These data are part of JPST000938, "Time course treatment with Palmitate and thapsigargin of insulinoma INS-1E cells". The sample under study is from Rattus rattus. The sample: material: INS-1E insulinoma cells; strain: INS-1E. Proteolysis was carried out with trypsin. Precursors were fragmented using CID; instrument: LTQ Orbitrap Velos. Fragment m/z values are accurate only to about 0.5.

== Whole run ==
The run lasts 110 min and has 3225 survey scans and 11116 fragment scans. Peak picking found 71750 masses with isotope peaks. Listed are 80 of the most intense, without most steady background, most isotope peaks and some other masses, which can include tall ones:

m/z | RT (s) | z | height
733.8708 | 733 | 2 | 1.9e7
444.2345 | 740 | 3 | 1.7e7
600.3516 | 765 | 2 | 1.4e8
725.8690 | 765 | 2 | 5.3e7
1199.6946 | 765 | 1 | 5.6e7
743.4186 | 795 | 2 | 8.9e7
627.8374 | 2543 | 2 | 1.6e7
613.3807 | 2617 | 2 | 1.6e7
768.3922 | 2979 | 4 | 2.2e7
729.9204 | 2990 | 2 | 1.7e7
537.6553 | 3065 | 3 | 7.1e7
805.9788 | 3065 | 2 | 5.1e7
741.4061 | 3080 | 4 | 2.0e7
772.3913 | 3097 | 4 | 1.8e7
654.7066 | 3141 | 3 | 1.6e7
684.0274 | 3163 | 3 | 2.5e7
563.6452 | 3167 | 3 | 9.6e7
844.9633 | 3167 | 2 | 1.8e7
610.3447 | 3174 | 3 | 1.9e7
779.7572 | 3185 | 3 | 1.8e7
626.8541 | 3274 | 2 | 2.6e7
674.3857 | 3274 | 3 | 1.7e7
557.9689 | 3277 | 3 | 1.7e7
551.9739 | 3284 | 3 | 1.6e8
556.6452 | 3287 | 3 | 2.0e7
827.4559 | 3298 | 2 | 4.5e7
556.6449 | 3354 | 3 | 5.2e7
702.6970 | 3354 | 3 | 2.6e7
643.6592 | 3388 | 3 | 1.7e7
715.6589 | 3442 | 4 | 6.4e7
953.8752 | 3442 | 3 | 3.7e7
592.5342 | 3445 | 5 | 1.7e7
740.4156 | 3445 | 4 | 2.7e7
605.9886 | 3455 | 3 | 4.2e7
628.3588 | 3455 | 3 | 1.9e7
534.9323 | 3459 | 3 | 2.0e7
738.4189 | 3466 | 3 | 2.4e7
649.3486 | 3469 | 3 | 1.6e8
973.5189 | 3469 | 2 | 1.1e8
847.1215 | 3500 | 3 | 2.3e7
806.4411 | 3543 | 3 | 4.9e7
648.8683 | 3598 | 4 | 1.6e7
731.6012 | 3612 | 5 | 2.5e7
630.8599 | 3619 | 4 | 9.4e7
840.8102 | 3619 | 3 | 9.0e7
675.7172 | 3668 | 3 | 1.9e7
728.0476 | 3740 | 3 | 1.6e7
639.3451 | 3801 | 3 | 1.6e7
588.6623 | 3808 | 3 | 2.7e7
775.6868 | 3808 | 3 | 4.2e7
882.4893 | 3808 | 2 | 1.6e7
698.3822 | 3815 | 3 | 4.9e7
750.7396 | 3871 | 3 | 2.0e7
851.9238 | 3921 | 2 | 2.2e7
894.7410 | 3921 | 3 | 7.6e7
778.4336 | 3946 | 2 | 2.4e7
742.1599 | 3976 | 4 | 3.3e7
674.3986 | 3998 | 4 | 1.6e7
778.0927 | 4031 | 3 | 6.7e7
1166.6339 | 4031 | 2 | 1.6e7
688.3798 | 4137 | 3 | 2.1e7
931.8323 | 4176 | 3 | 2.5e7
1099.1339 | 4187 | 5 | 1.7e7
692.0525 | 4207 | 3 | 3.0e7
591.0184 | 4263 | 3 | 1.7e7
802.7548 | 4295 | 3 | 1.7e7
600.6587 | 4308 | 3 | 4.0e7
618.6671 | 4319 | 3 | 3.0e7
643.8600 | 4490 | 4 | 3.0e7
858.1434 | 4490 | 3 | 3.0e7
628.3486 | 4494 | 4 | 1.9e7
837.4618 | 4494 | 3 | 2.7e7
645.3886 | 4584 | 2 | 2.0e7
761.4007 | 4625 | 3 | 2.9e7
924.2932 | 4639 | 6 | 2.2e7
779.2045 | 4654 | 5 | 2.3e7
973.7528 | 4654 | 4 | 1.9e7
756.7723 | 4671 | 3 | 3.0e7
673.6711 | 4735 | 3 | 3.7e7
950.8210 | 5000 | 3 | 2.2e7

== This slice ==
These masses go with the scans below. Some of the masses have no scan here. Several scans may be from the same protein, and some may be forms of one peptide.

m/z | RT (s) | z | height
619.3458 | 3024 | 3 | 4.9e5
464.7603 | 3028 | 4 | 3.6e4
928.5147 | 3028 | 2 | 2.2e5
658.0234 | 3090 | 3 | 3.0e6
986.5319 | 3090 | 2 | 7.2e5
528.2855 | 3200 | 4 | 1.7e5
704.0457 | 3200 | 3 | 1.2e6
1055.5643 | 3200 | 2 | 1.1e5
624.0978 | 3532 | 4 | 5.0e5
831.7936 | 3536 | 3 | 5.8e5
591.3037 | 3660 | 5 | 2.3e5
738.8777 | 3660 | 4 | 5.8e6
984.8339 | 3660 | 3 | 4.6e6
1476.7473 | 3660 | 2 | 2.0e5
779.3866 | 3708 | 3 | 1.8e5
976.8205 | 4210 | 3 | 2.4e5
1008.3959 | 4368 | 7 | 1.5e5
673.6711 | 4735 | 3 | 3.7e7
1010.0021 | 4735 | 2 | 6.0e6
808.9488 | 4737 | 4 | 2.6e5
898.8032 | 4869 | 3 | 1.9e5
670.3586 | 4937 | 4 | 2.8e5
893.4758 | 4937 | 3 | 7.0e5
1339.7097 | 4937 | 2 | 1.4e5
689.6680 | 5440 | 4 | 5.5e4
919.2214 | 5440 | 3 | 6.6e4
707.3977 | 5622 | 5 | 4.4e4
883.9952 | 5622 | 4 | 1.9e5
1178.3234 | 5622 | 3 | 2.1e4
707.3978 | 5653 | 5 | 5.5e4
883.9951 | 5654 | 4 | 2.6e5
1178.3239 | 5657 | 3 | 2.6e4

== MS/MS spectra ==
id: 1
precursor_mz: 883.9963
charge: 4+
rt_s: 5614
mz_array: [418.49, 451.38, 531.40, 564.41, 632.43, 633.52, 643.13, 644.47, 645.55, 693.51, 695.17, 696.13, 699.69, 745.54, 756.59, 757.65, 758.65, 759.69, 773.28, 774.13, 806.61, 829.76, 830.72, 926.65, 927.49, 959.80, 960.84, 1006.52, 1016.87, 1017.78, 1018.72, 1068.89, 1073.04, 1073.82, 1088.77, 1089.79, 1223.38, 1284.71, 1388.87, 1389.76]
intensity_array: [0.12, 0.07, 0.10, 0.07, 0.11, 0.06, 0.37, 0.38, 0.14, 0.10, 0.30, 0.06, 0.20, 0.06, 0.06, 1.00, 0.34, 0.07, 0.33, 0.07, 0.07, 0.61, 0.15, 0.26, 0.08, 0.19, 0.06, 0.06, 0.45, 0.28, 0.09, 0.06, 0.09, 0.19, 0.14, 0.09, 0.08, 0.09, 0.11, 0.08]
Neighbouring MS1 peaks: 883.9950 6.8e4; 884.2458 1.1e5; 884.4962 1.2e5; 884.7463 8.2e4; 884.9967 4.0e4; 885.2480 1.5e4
Peak identities: 418.49 is b1; 451.38 is y1; 531.40 is b2; 564.41 is y2; 643.13 is y8++; 644.47 is b3; 645.55 is b3 M+1; 693.51 is y3; 695.17 is b10++; 699.69 is y9++; 757.65 is b4; 758.65 is b4 M+1; 773.28 is y10++; 806.61 is y4; 829.76 is y11++; 959.80 is y13++; 1016.87 is y14++; 1068.89 is b16++; 1073.04 is y15++; 1088.77 is b7; 1089.79 is b7 M+1; 1223.38 is y18++; 1284.71 is y8; 1388.87 is b10 or y21++
Possible sequences:
  (itraq8)-ILLLPYAGNELNM(ox)IIM(ox)LPDEHIELK(itraq8) (prob. 99%)
Protein: Serpin B6 (Serpinb6a, A0ABK0LM84, Rattus norvegicus)

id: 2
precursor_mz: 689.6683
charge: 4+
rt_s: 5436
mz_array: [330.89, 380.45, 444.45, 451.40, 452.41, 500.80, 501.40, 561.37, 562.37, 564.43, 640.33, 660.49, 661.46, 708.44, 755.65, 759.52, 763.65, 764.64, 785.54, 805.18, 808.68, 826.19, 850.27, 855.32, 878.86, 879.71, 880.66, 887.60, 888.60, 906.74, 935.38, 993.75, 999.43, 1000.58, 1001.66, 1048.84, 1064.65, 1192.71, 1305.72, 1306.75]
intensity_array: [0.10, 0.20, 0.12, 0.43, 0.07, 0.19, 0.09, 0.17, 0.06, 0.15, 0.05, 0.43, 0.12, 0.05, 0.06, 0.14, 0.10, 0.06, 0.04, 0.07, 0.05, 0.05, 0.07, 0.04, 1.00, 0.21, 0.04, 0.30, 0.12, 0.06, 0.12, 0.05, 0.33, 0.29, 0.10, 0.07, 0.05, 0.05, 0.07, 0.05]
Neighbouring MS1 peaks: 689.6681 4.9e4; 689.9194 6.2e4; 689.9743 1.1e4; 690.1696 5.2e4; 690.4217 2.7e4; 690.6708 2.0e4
Peak identities: 330.89 is b4++; 380.45 is b5++; 444.45 is b6++; 451.40 is y1; 452.41 is y1 M+1; 500.80 is b7++; 561.37 is b3; 562.37 is b3 M+1; 564.43 is y2; 660.49 is b4; 661.46 is b4 M+1; 755.65 is b12++; 759.52 is b5; 763.65 is y4; 764.64 is y4 M+1; 805.18 is b13++; 878.86 is y14++; 887.60 is b6; 888.60 is b6 M+1; 935.38 is y15++; 999.43 is y16++
Possible sequences:
  (itraq8)-AGQVVQIPVAEIVVGDIAQIK(itraq8) (prob. 90%)
Protein: Plasma membrane calcium-transporting ATPase 2 (Atp2b2, P11506, Rattus norvegicus)

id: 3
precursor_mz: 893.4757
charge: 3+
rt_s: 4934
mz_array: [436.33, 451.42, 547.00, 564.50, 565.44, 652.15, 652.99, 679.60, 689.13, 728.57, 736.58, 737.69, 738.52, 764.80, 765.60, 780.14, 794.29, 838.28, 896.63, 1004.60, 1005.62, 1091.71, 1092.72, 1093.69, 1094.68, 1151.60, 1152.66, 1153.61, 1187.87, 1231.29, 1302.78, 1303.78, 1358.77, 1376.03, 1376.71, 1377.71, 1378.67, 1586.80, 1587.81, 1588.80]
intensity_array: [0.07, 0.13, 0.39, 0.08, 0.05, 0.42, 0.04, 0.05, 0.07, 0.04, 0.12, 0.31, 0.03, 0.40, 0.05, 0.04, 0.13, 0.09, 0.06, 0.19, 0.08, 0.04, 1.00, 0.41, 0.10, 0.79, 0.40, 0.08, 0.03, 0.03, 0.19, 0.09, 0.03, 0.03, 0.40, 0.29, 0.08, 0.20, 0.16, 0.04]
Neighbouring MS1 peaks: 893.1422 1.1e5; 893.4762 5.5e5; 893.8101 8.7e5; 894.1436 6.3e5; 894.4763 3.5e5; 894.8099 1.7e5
Peak identities: 451.42 is y1; 547.00 is y7++; 564.50 is y2; 565.44 is b2; 652.15 is y9++; 679.60 is y3; 689.13 is b8++; 736.58 is y4; 737.69 is b9++; 764.80 is y11++; 794.29 is b10++; 838.28 is y12++; 896.63 is y5; 1004.60 is b5; 1005.62 is b5 M+1; 1092.72 is y7; 1093.69 is y7 M+1; 1151.60 is b6; 1152.66 is b6 M+1; 1302.78 is y9; 1303.78 is y9 M+1; 1358.77 is b8-H2O; 1376.71 is b8; 1377.71 is b8 M+1; 1586.80 is b10; 1587.81 is b10 M+1
Possible sequences:
  (itraq8)-LM(ox)YFEFPQPLPVC(cam)GDIK(itraq8) (prob. 99%)
Protein: Phosphatidylinositol 3,4,5-trisphosphate 3-phosphatase and dual-specificity protein phosphatase PTEN (Pten, O54857, Rattus norvegicus)

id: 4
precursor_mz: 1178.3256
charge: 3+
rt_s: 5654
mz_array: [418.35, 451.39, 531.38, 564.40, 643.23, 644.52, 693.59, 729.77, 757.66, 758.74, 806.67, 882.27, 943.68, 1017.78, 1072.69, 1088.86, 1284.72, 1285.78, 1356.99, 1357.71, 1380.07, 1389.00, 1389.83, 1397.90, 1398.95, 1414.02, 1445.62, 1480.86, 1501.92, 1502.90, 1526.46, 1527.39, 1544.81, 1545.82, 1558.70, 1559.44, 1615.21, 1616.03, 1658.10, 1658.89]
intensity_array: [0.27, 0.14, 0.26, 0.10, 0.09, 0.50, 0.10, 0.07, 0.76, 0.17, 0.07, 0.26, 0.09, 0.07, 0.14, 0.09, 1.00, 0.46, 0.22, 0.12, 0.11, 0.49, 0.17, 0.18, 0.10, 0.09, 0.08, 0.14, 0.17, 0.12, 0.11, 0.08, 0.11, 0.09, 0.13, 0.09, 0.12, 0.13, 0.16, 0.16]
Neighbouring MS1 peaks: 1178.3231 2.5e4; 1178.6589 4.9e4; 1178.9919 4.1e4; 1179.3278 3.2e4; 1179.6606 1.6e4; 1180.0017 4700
Same neutral mass as scan 1, at another charge. The peaks in common include that scan's b4, b7, y1, y2, y3, y4, y8 and y8++.
Peak identities: 418.35 is b1; 451.39 is y1; 531.38 is b2; 564.40 is y2; 643.23 is y8++; 644.52 is b3; 693.59 is y3; 729.77 is a4; 757.66 is b4; 758.74 is b4 M+1; 806.67 is y4; 882.27 is b13++; 943.68 is y5; 1017.78 is b6; 1072.69 is y6; 1088.86 is b7; 1284.72 is y8; 1285.78 is y8 M+1; 1389.00 is y21++; 1397.90 is y9; 1398.95 is y9 M+1; 1445.62 is y22++; 1501.92 is b11 or y23++; 1544.81 is y10; 1545.82 is y10 M+1; 1558.70 is y24++; 1616.03 is b12; 1658.10 is y11
Possible sequences:
  (itraq8)-ILLLPYAGNELNM(ox)IIM(ox)LPDEHIELK(itraq8) (prob. 99%)
Protein: Serpin B6 (Serpinb6a, A0ABK0LM84, Rattus norvegicus)

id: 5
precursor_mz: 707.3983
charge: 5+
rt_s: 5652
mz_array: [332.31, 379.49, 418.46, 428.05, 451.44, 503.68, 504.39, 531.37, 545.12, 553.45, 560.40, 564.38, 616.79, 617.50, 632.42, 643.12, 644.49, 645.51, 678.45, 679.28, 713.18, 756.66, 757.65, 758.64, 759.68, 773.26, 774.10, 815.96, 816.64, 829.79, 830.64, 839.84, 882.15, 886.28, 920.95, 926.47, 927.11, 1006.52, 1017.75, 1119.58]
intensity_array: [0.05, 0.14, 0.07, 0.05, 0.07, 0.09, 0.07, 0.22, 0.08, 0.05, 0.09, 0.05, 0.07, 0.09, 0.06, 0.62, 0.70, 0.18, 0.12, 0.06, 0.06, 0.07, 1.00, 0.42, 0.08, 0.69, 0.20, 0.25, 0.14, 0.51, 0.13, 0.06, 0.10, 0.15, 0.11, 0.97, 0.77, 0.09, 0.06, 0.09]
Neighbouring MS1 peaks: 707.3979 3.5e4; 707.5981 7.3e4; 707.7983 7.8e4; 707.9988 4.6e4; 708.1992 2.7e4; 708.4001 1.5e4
The same neutral mass as scan 4, in a different charge state and at about the same time. Shared peaks include scan 4's b2, b3, b4, b6, b13++, y1, y2 and y8++.
Peak identities: 379.49 is b4++; 418.46 is b1; 451.44 is y1; 531.37 is b2; 545.12 is b7++; 564.38 is y2; 643.12 is y8++; 644.49 is b3; 645.51 is b3 M+1; 678.45 is y14+++; 757.65 is b4; 758.64 is b4 M+1; 773.26 is y10++; 815.96 is y18+++; 829.79 is y11++; 882.15 is b13++; 886.28 is y12++; 926.47 is y21+++; 1017.75 is b6
Possible sequences:
  (itraq8)-ILLLPYAGNELNM(ox)IIM(ox)LPDEHIELK(itraq8) (prob. 99%)
Protein: Serpin B6 (Serpinb6a, A0ABK0LM84, Rattus norvegicus)

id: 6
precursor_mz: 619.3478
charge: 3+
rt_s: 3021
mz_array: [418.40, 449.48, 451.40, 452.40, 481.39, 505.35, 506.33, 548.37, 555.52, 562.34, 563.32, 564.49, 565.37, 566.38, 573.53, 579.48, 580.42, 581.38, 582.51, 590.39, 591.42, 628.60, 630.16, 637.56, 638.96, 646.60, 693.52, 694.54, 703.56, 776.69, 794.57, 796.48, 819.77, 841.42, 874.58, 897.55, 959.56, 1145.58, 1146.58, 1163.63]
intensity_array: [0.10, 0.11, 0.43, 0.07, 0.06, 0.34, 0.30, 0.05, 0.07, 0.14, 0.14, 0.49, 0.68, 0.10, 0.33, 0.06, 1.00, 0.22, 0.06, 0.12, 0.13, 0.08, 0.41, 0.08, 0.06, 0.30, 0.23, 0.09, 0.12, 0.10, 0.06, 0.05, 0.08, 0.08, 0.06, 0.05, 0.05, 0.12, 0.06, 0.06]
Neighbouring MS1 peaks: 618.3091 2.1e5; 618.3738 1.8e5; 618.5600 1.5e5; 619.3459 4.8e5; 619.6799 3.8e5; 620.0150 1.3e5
Peak identities: 418.40 is b1; 451.40 is y1; 452.40 is y1 M+1; 481.39 is b6++; 548.37 is b2-NH3; 562.34 is y2-H2O; 565.37 is b2; 566.38 is b2 M+1; 573.53 is b8-H2O++; 580.42 is y2; 581.38 is y2 M+1; 630.16 is b9-H2O++; 637.56 is y9-H2O++; 638.96 is b9++; 646.60 is y9++; 693.52 is y3; 694.54 is y3 M+1; 703.56 is b10++; 794.57 is y4; 874.58 is b5; 1145.58 is b8-H2O; 1146.58 is b8-H2O M+1; 1163.63 is b8
Possible sequences:
  (itraq8)-LM(ox)PPDSTTIEK(itraq8) (prob. 99%)
Protein: ubiquitinyl hydrolase 1 (Usp9x, A0A0G2K2C7, Rattus norvegicus)

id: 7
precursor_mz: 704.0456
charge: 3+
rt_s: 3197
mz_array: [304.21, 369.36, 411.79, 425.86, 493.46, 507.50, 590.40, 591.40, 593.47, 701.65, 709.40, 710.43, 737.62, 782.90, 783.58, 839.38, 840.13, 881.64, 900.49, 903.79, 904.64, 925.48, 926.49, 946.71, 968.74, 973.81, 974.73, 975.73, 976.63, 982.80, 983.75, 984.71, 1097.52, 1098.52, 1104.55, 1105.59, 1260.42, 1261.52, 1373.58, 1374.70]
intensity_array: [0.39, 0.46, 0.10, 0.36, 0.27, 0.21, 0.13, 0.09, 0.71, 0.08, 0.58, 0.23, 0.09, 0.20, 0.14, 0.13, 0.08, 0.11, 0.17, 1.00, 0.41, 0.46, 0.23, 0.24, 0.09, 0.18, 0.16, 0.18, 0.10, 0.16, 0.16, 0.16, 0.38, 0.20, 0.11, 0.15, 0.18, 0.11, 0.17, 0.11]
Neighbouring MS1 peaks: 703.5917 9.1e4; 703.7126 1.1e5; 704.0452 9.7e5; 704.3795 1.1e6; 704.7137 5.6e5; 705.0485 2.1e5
Peak identities: 304.21 is y2; 369.36 is b1++; 425.86 is b2++; 507.50 is b3++; 593.47 is b5++; 701.65 is b7++; 709.40 is y5; 710.43 is y5 M+1; 737.62 is b1; 782.90 is b8++; 839.38 is b9++; 903.79 is b10++; 925.48 is y7; 926.49 is y7 M+1; 968.74 is b11++; 1097.52 is y9; 1098.52 is y9 M+1; 1373.58 is y11; 1374.70 is y11 M+1
Possible sequences:
  (itraq8)-K(itraq8)LYGDTDYLEER (prob. 99%)
Protein: CTP synthase (Ctps1, A0ABK0L143, Rattus norvegicus)

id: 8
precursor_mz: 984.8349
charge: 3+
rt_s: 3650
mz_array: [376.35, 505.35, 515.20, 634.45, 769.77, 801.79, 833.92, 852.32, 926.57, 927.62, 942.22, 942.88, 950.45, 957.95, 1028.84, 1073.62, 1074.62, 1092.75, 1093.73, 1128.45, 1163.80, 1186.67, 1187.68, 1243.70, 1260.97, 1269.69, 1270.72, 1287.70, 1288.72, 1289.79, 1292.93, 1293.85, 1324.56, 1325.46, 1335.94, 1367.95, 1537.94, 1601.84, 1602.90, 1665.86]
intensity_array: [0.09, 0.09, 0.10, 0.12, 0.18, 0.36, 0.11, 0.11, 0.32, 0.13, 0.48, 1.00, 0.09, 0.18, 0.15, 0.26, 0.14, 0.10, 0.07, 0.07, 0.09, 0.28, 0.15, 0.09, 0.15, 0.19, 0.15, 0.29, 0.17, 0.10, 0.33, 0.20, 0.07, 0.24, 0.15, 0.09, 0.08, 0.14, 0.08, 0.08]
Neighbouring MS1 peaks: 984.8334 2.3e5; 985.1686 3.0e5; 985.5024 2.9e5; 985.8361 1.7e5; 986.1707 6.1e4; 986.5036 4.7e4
Peak identities: 376.35 is b1; 505.35 is b2; 634.45 is b3; 833.92 is y12++; 926.57 is b5; 927.62 is b5 M+1; 1073.62 is b6; 1074.62 is b6 M+1; 1092.75 is y7; 1093.73 is y7 M+1; 1163.80 is y8; 1186.67 is b7; 1187.68 is b7 M+1; 1269.69 is b8-H2O; 1270.72 is b8-H2O M+1; 1287.70 is b8; 1288.72 is b8 M+1; 1292.93 is y9; 1293.85 is y9 M+1; 1665.86 is y12
Possible sequences:
  (itraq8)-AEEYEFLTPM(ox)EEAPK(itraq8)GM(ox)LAR (prob. 99%)
Protein: Rho GDP-dissociation inhibitor 1 (Arhgdia, Q5XI73, Rattus norvegicus)

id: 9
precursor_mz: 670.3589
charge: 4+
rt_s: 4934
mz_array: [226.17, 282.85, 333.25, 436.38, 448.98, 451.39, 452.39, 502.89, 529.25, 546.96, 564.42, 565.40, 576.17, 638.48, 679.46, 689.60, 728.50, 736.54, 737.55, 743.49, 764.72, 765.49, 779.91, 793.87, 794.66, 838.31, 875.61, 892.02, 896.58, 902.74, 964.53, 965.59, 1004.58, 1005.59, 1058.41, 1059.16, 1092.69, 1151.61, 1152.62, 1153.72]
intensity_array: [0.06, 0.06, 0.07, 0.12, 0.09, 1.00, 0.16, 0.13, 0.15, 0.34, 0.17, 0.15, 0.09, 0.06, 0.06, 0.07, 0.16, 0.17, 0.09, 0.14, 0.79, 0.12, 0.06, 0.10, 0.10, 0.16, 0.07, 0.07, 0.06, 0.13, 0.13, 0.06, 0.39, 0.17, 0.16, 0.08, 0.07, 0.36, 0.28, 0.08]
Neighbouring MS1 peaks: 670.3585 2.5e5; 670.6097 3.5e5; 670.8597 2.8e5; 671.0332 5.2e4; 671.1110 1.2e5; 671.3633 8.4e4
Same neutral mass as scan 3, in a different charge state and at about the same time. Recurring here: that scan's y2, y3, y4, y5, y7, y7++, y11++ and y12++.
Peak identities: 226.17 is y1++; 282.85 is y2++; 448.98 is y5++; 451.39 is y1; 452.39 is y1 M+1; 502.89 is b5++; 546.96 is y7++; 564.42 is y2; 679.46 is y3; 728.50 is b3; 736.54 is y4; 764.72 is y11++; 793.87 is b10++; 838.31 is y12++; 875.61 is b4; 892.02 is b12++; 896.58 is y5; 902.74 is y13++; 1004.58 is b5; 1005.59 is b5 M+1; 1058.41 is b15++; 1092.69 is y7; 1151.61 is b6; 1152.62 is b6 M+1
Possible sequences:
  (itraq8)-LM(ox)YFEFPQPLPVC(cam)GDIK(itraq8) (prob. 99%)
Protein: Phosphatidylinositol 3,4,5-trisphosphate 3-phosphatase and dual-specificity protein phosphatase PTEN (Pten, O54857, Rattus norvegicus)

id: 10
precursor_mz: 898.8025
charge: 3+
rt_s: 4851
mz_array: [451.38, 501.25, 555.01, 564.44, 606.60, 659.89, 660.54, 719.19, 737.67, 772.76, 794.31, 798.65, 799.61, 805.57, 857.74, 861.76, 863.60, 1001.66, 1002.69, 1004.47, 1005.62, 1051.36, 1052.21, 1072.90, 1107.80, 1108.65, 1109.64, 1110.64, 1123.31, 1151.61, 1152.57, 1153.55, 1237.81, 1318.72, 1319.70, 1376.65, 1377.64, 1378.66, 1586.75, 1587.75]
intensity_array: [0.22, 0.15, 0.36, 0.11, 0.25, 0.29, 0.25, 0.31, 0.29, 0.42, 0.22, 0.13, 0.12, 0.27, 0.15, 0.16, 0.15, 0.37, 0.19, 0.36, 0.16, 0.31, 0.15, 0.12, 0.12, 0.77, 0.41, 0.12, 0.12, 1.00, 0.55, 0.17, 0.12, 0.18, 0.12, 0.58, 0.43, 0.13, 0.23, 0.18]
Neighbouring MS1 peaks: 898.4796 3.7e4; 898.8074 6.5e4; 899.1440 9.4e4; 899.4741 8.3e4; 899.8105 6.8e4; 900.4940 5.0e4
Peak identities: 451.38 is y1; 555.01 is y7++; 564.44 is y2; 659.89 is y9++; 737.67 is b9++; 772.76 is y11++; 794.31 is b10++; 1004.47 is b5; 1005.62 is b5 M+1; 1108.65 is y7; 1109.64 is y7 M+1; 1151.61 is b6; 1152.57 is b6 M+1; 1318.72 is y9; 1319.70 is y9 M+1; 1376.65 is b8; 1377.64 is b8 M+1; 1586.75 is b10; 1587.75 is b10 M+1
Possible sequences:
  (itraq8)-LM(ox)YFEFPQPLP(ox)VC(cam)GDIK(itraq8) (prob. 40%)
Protein: Phosphatidylinositol 3,4,5-trisphosphate 3-phosphatase and dual-specificity protein phosphatase PTEN (Pten, O54857, Rattus norvegicus), if the peptide is right

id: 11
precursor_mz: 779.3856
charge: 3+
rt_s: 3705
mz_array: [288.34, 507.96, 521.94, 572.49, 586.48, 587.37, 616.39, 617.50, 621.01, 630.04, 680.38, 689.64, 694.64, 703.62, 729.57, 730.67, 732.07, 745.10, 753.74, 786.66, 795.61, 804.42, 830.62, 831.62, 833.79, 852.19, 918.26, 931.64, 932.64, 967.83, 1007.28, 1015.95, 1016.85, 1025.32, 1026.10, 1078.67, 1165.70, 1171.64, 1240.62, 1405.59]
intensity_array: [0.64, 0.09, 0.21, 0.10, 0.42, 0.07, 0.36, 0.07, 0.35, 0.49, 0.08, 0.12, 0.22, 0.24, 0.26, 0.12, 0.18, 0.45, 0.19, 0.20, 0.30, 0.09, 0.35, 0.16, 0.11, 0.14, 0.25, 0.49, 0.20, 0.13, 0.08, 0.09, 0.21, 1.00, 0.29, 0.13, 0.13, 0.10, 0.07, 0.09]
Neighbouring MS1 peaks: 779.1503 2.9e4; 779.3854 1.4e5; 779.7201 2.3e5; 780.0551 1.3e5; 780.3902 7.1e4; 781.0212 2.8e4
Peak identities: 288.34 is y2; 521.94 is b5++; 586.48 is b6++; 616.39 is y5; 617.50 is y5 M+1; 630.04 is b7++; 694.64 is b8-H2O++; 703.62 is b8++ or y12-H2O++; 729.57 is y6; 730.67 is y6 M+1; 745.10 is b9-H2O++; 753.74 is b9++ or b3; 795.61 is b10-H2O++; 804.42 is b10++; 830.62 is y7; 831.62 is y7 M+1; 852.19 is b11-H2O++; 918.26 is b12++; 931.64 is y8; 932.64 is y8 M+1; 967.83 is b13++; 1025.32 is b14++; 1078.67 is y9; 1165.70 is y10; 1171.64 is b6; 1240.62 is b7-H2O
Possible sequences:
  (itraq8)-RYEC(cam)EESFTTLNVDIR (prob. 99%)
Protein: ubiquitinyl hydrolase 1 (Usp9x, A0A0G2K2C7, Rattus norvegicus)

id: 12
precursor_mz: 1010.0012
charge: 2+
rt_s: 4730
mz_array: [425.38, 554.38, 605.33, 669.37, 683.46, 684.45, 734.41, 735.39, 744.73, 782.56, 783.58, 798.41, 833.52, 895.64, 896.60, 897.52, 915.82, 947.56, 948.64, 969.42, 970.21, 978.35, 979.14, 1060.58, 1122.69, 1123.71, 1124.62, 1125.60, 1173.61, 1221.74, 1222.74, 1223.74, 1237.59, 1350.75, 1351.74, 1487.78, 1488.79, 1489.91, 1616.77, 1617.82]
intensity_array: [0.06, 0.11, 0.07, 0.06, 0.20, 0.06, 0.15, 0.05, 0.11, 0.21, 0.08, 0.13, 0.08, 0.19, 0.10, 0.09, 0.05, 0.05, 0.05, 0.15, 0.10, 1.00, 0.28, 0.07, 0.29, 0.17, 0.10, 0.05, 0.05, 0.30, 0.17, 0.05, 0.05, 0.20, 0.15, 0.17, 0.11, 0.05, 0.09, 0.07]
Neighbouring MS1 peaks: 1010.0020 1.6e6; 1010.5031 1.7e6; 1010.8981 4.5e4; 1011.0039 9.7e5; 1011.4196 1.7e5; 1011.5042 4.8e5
Peak identities: 425.38 is y3; 554.38 is y4; 669.37 is b5; 683.46 is y5; 684.45 is y5 M+1; 744.73 is y12++; 782.56 is y6; 783.58 is y6 M+1; 798.41 is b6; 895.64 is y7; 896.60 is y7 M+1; 915.82 is y15++; 1122.69 is y9; 1123.71 is y9 M+1; 1124.62 is b9; 1125.60 is b9 M+1; 1221.74 is y10; 1222.74 is y10 M+1; 1237.59 is b10; 1350.75 is y11; 1351.74 is y11 M+1; 1487.78 is y12; 1488.79 is y12 M+1; 1616.77 is y13; 1617.82 is y13 M+1
Possible sequences:
  (ac)-M(ox)NVEHEVNLLVEEIHR (prob. 99%)
Protein: Costars family protein ABRACL (Abracl, A6JP92, Rattus norvegicus)

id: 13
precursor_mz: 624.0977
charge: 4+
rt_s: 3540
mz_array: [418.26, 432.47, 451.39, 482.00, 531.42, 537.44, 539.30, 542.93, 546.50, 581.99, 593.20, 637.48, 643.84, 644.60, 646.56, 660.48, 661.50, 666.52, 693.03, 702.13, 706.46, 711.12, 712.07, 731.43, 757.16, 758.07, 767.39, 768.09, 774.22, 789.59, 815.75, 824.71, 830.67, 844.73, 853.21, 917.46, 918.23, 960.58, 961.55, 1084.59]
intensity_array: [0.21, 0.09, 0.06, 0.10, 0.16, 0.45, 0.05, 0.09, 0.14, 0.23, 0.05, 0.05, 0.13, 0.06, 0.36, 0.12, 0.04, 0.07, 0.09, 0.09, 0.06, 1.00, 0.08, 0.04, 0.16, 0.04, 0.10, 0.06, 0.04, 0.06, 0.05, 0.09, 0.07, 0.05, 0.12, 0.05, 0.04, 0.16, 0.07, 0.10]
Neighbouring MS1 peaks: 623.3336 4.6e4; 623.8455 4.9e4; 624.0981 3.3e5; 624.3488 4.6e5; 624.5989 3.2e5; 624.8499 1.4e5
Peak identities: 418.26 is b1; 432.47 is y4++; 482.00 is y5++; 531.42 is b2; 537.44 is b7++; 546.50 is y6++; 581.99 is y7++; 637.48 is y8-H2O++; 646.56 is y8++; 660.48 is b3; 661.50 is b3 M+1; 666.52 is b9++; 693.03 is y15+++ or b10-H2O++; 702.13 is b10++ or y9-H2O++; 711.12 is y9++; 767.39 is y10++; 789.59 is b4; 824.71 is y11++; 853.21 is y12++; 917.46 is y13++; 960.58 is b6; 961.55 is b6 M+1
Possible sequences:
  (itraq8)-LLEEGNIEEAEVQK(itraq8)QR (prob. 99%)
Protein: Oxysterol-binding protein (Osbpl3, D3ZHZ3, Rattus norvegicus)

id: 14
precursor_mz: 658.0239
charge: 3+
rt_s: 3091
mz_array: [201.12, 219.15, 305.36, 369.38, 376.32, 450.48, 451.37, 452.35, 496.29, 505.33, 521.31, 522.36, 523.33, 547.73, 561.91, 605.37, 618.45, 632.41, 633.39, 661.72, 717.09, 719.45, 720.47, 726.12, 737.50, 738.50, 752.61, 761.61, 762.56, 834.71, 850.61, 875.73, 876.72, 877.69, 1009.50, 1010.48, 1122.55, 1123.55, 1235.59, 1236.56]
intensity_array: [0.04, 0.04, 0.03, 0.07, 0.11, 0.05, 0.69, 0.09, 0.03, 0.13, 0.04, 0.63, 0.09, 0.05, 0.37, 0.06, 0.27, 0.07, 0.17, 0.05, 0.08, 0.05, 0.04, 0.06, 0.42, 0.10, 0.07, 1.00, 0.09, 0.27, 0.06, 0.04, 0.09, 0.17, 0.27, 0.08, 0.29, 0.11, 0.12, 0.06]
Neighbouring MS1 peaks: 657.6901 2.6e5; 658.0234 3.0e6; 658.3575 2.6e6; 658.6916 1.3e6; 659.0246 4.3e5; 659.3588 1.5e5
Peak identities: 369.38 is y4++; 376.32 is b1; 451.37 is y1; 452.35 is y1 M+1; 496.29 is b6-H2O++; 505.33 is b6++ or y2-NH3; 522.36 is y2; 523.33 is y2 M+1; 561.91 is b7++; 605.37 is b3; 618.45 is b8++; 632.41 is y3-H2O; 633.39 is y3-NH3; 717.09 is b10-H2O++; 719.45 is y4-H2O; 726.12 is b10++; 737.50 is y4; 738.50 is y4 M+1; 752.61 is b11-H2O++; 761.61 is b11++; 850.61 is y5; 1009.50 is b6; 1010.48 is b6 M+1; 1122.55 is b7; 1123.55 is b7 M+1; 1235.59 is b8; 1236.56 is b8 M+1
Possible sequences:
  (itraq8)-ATQC(cam)EDLLSQAK(itraq8) (prob. 99%)
Protein: Arf-GAP with SH3 domain, ANK repeat and PH domain-containing protein 1 (Asap1, Q1AAU6, Rattus norvegicus)

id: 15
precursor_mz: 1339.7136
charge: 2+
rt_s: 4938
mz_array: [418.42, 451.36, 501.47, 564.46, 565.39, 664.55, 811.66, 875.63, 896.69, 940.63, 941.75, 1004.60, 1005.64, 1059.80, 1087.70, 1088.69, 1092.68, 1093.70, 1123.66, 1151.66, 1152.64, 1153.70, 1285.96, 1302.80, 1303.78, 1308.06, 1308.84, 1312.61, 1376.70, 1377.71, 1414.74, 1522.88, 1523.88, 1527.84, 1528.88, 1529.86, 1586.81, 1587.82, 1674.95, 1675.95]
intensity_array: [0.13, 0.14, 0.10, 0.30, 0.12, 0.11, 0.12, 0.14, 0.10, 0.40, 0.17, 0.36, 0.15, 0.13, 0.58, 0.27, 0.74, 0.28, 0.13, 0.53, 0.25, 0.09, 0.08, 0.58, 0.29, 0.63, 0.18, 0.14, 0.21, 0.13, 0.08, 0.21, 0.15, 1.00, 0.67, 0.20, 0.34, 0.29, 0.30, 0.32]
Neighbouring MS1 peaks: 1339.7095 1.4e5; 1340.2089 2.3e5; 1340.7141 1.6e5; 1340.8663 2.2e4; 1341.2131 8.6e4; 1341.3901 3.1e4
The same neutral mass as scan 9, in a different charge state and at about the same time. Shared peaks include that scan's b4, b5, b6, y1, y2, y5 and y7.
Peak identities: 418.42 is b1; 451.36 is y1; 564.46 is y2; 565.39 is b2; 875.63 is b4; 896.69 is y5; 1004.60 is b5; 1005.64 is b5 M+1; 1092.68 is y7; 1093.70 is y7 M+1; 1123.66 is a6; 1151.66 is b6; 1152.64 is b6 M+1; 1302.80 is y9; 1303.78 is y9 M+1; 1376.70 is b8; 1377.71 is b8 M+1; 1527.84 is y11; 1528.88 is y11 M+1; 1586.81 is b10; 1587.82 is b10 M+1; 1674.95 is y12; 1675.95 is y12 M+1
Possible sequences:
  (itraq8)-LM(ox)YFEFPQPLPVC(cam)GDIK(itraq8) (prob. 99%)
Protein: Phosphatidylinositol 3,4,5-trisphosphate 3-phosphatase and dual-specificity protein phosphatase PTEN (Pten, O54857, Rattus norvegicus)

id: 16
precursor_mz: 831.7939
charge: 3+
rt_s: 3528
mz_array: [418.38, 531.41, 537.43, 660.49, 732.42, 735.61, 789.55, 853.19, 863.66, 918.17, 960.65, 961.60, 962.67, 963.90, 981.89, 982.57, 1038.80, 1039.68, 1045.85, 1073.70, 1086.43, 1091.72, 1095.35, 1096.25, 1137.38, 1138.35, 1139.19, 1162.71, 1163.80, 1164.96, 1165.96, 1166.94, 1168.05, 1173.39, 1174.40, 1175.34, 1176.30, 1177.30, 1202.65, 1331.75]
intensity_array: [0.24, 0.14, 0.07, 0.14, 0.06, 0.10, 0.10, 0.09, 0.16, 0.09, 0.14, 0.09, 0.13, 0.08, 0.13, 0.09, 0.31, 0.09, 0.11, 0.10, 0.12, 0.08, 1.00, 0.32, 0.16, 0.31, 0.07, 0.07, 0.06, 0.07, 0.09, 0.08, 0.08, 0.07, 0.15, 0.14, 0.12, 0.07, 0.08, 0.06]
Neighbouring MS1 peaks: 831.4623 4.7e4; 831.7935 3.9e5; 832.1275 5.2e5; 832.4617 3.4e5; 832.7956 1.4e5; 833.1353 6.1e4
The same neutral mass as scan 13, at another charge and at about the same time. Shared peaks include scan 13's b1, b2, b3, b4, b6 and y12++.
Peak identities: 418.38 is b1; 531.41 is b2; 660.49 is b3; 735.61 is y3; 789.55 is b4; 853.19 is y12++; 863.66 is y4; 960.65 is b6; 961.60 is b6 M+1; 962.67 is y5; 981.89 is y14++; 1038.80 is y15++; 1073.70 is b7; 1091.72 is y6; 1162.71 is y7; 1163.80 is y7 M+1; 1202.65 is b8; 1331.75 is b9
Possible sequences:
  (itraq8)-LLEEGNIEEAEVQK(itraq8)QR (prob. 99%)
Protein: Oxysterol-binding protein (Osbpl3, D3ZHZ3, Rattus norvegicus)

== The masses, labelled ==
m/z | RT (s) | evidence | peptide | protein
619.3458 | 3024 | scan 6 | (itraq8)-LM(ox)PPDSTTIEK(itraq8) | Usp9x
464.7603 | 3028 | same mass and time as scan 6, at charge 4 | (itraq8)-LM(ox)PPDSTTIEK(itraq8) | Usp9x
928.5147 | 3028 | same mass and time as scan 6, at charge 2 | (itraq8)-LM(ox)PPDSTTIEK(itraq8) | Usp9x
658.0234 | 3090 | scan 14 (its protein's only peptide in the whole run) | (itraq8)-ATQC(cam)EDLLSQAK(itraq8) | Asap1 (rests on one peptide)
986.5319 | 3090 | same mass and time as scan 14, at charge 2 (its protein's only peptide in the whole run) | (itraq8)-ATQC(cam)EDLLSQAK(itraq8) | Asap1 (rests on one peptide)
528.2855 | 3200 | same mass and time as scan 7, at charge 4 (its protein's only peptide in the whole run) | (itraq8)-K(itraq8)LYGDTDYLEER | Ctps1 (rests on one peptide)
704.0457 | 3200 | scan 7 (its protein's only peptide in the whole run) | (itraq8)-K(itraq8)LYGDTDYLEER | Ctps1 (rests on one peptide)
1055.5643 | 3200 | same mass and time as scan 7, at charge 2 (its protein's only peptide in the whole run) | (itraq8)-K(itraq8)LYGDTDYLEER | Ctps1 (rests on one peptide)
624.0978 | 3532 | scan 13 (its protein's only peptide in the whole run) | (itraq8)-LLEEGNIEEAEVQK(itraq8)QR | Osbpl3 (rests on one peptide)
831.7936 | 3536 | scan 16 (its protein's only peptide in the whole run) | (itraq8)-LLEEGNIEEAEVQK(itraq8)QR | Osbpl3 (rests on one peptide)
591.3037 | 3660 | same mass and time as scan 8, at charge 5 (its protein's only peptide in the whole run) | (itraq8)-AEEYEFLTPM(ox)EEAPK(itraq8)GM(ox)LAR | Arhgdia (rests on one peptide)
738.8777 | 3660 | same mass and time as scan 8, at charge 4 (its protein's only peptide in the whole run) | (itraq8)-AEEYEFLTPM(ox)EEAPK(itraq8)GM(ox)LAR | Arhgdia (rests on one peptide)
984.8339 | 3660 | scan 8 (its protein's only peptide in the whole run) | (itraq8)-AEEYEFLTPM(ox)EEAPK(itraq8)GM(ox)LAR | Arhgdia (rests on one peptide)
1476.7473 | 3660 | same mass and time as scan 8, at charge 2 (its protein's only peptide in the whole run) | (itraq8)-AEEYEFLTPM(ox)EEAPK(itraq8)GM(ox)LAR | Arhgdia (rests on one peptide)
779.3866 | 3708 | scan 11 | (itraq8)-RYEC(cam)EESFTTLNVDIR | Usp9x
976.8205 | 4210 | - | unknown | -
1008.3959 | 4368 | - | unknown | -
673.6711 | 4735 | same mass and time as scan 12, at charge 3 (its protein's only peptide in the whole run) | (ac)-M(ox)NVEHEVNLLVEEIHR | Abracl (rests on one peptide)
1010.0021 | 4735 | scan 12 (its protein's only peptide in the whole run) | (ac)-M(ox)NVEHEVNLLVEEIHR | Abracl (rests on one peptide)
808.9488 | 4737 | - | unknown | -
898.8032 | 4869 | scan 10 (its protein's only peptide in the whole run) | (itraq8)-LM(ox)YFEFPQPLP(ox)VC(cam)GDIK(itraq8) (only a guess) | Pten, if the peptide is right (rests on one peptide)
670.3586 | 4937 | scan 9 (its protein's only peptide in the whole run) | (itraq8)-LM(ox)YFEFPQPLPVC(cam)GDIK(itraq8) | Pten (rests on one peptide)
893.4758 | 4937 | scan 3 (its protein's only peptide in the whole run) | (itraq8)-LM(ox)YFEFPQPLPVC(cam)GDIK(itraq8) | Pten (rests on one peptide)
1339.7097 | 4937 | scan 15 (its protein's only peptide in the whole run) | (itraq8)-LM(ox)YFEFPQPLPVC(cam)GDIK(itraq8) | Pten (rests on one peptide)
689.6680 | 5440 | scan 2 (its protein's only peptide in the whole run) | (itraq8)-AGQVVQIPVAEIVVGDIAQIK(itraq8) | Atp2b2 (rests on one peptide)
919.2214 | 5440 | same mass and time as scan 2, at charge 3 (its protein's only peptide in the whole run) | (itraq8)-AGQVVQIPVAEIVVGDIAQIK(itraq8) | Atp2b2 (rests on one peptide)
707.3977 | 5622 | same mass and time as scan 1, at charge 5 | (itraq8)-ILLLPYAGNELNM(ox)IIM(ox)LPDEHIELK(itraq8) | Serpinb6a
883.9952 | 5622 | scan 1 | (itraq8)-ILLLPYAGNELNM(ox)IIM(ox)LPDEHIELK(itraq8) | Serpinb6a
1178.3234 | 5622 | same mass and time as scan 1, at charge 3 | (itraq8)-ILLLPYAGNELNM(ox)IIM(ox)LPDEHIELK(itraq8) | Serpinb6a
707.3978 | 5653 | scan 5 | (itraq8)-ILLLPYAGNELNM(ox)IIM(ox)LPDEHIELK(itraq8) | Serpinb6a
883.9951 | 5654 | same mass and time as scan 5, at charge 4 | (itraq8)-ILLLPYAGNELNM(ox)IIM(ox)LPDEHIELK(itraq8) | Serpinb6a
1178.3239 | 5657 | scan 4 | (itraq8)-ILLLPYAGNELNM(ox)IIM(ox)LPDEHIELK(itraq8) | Serpinb6a

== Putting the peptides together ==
- Scans 6 and 11: 2 peptides of ubiquitinyl hydrolase 1 (Usp9x, A0A0G2K2C7, Rattus norvegicus). These scans cover residues 1051-1061 and 1735-1750 of its 2559 residues.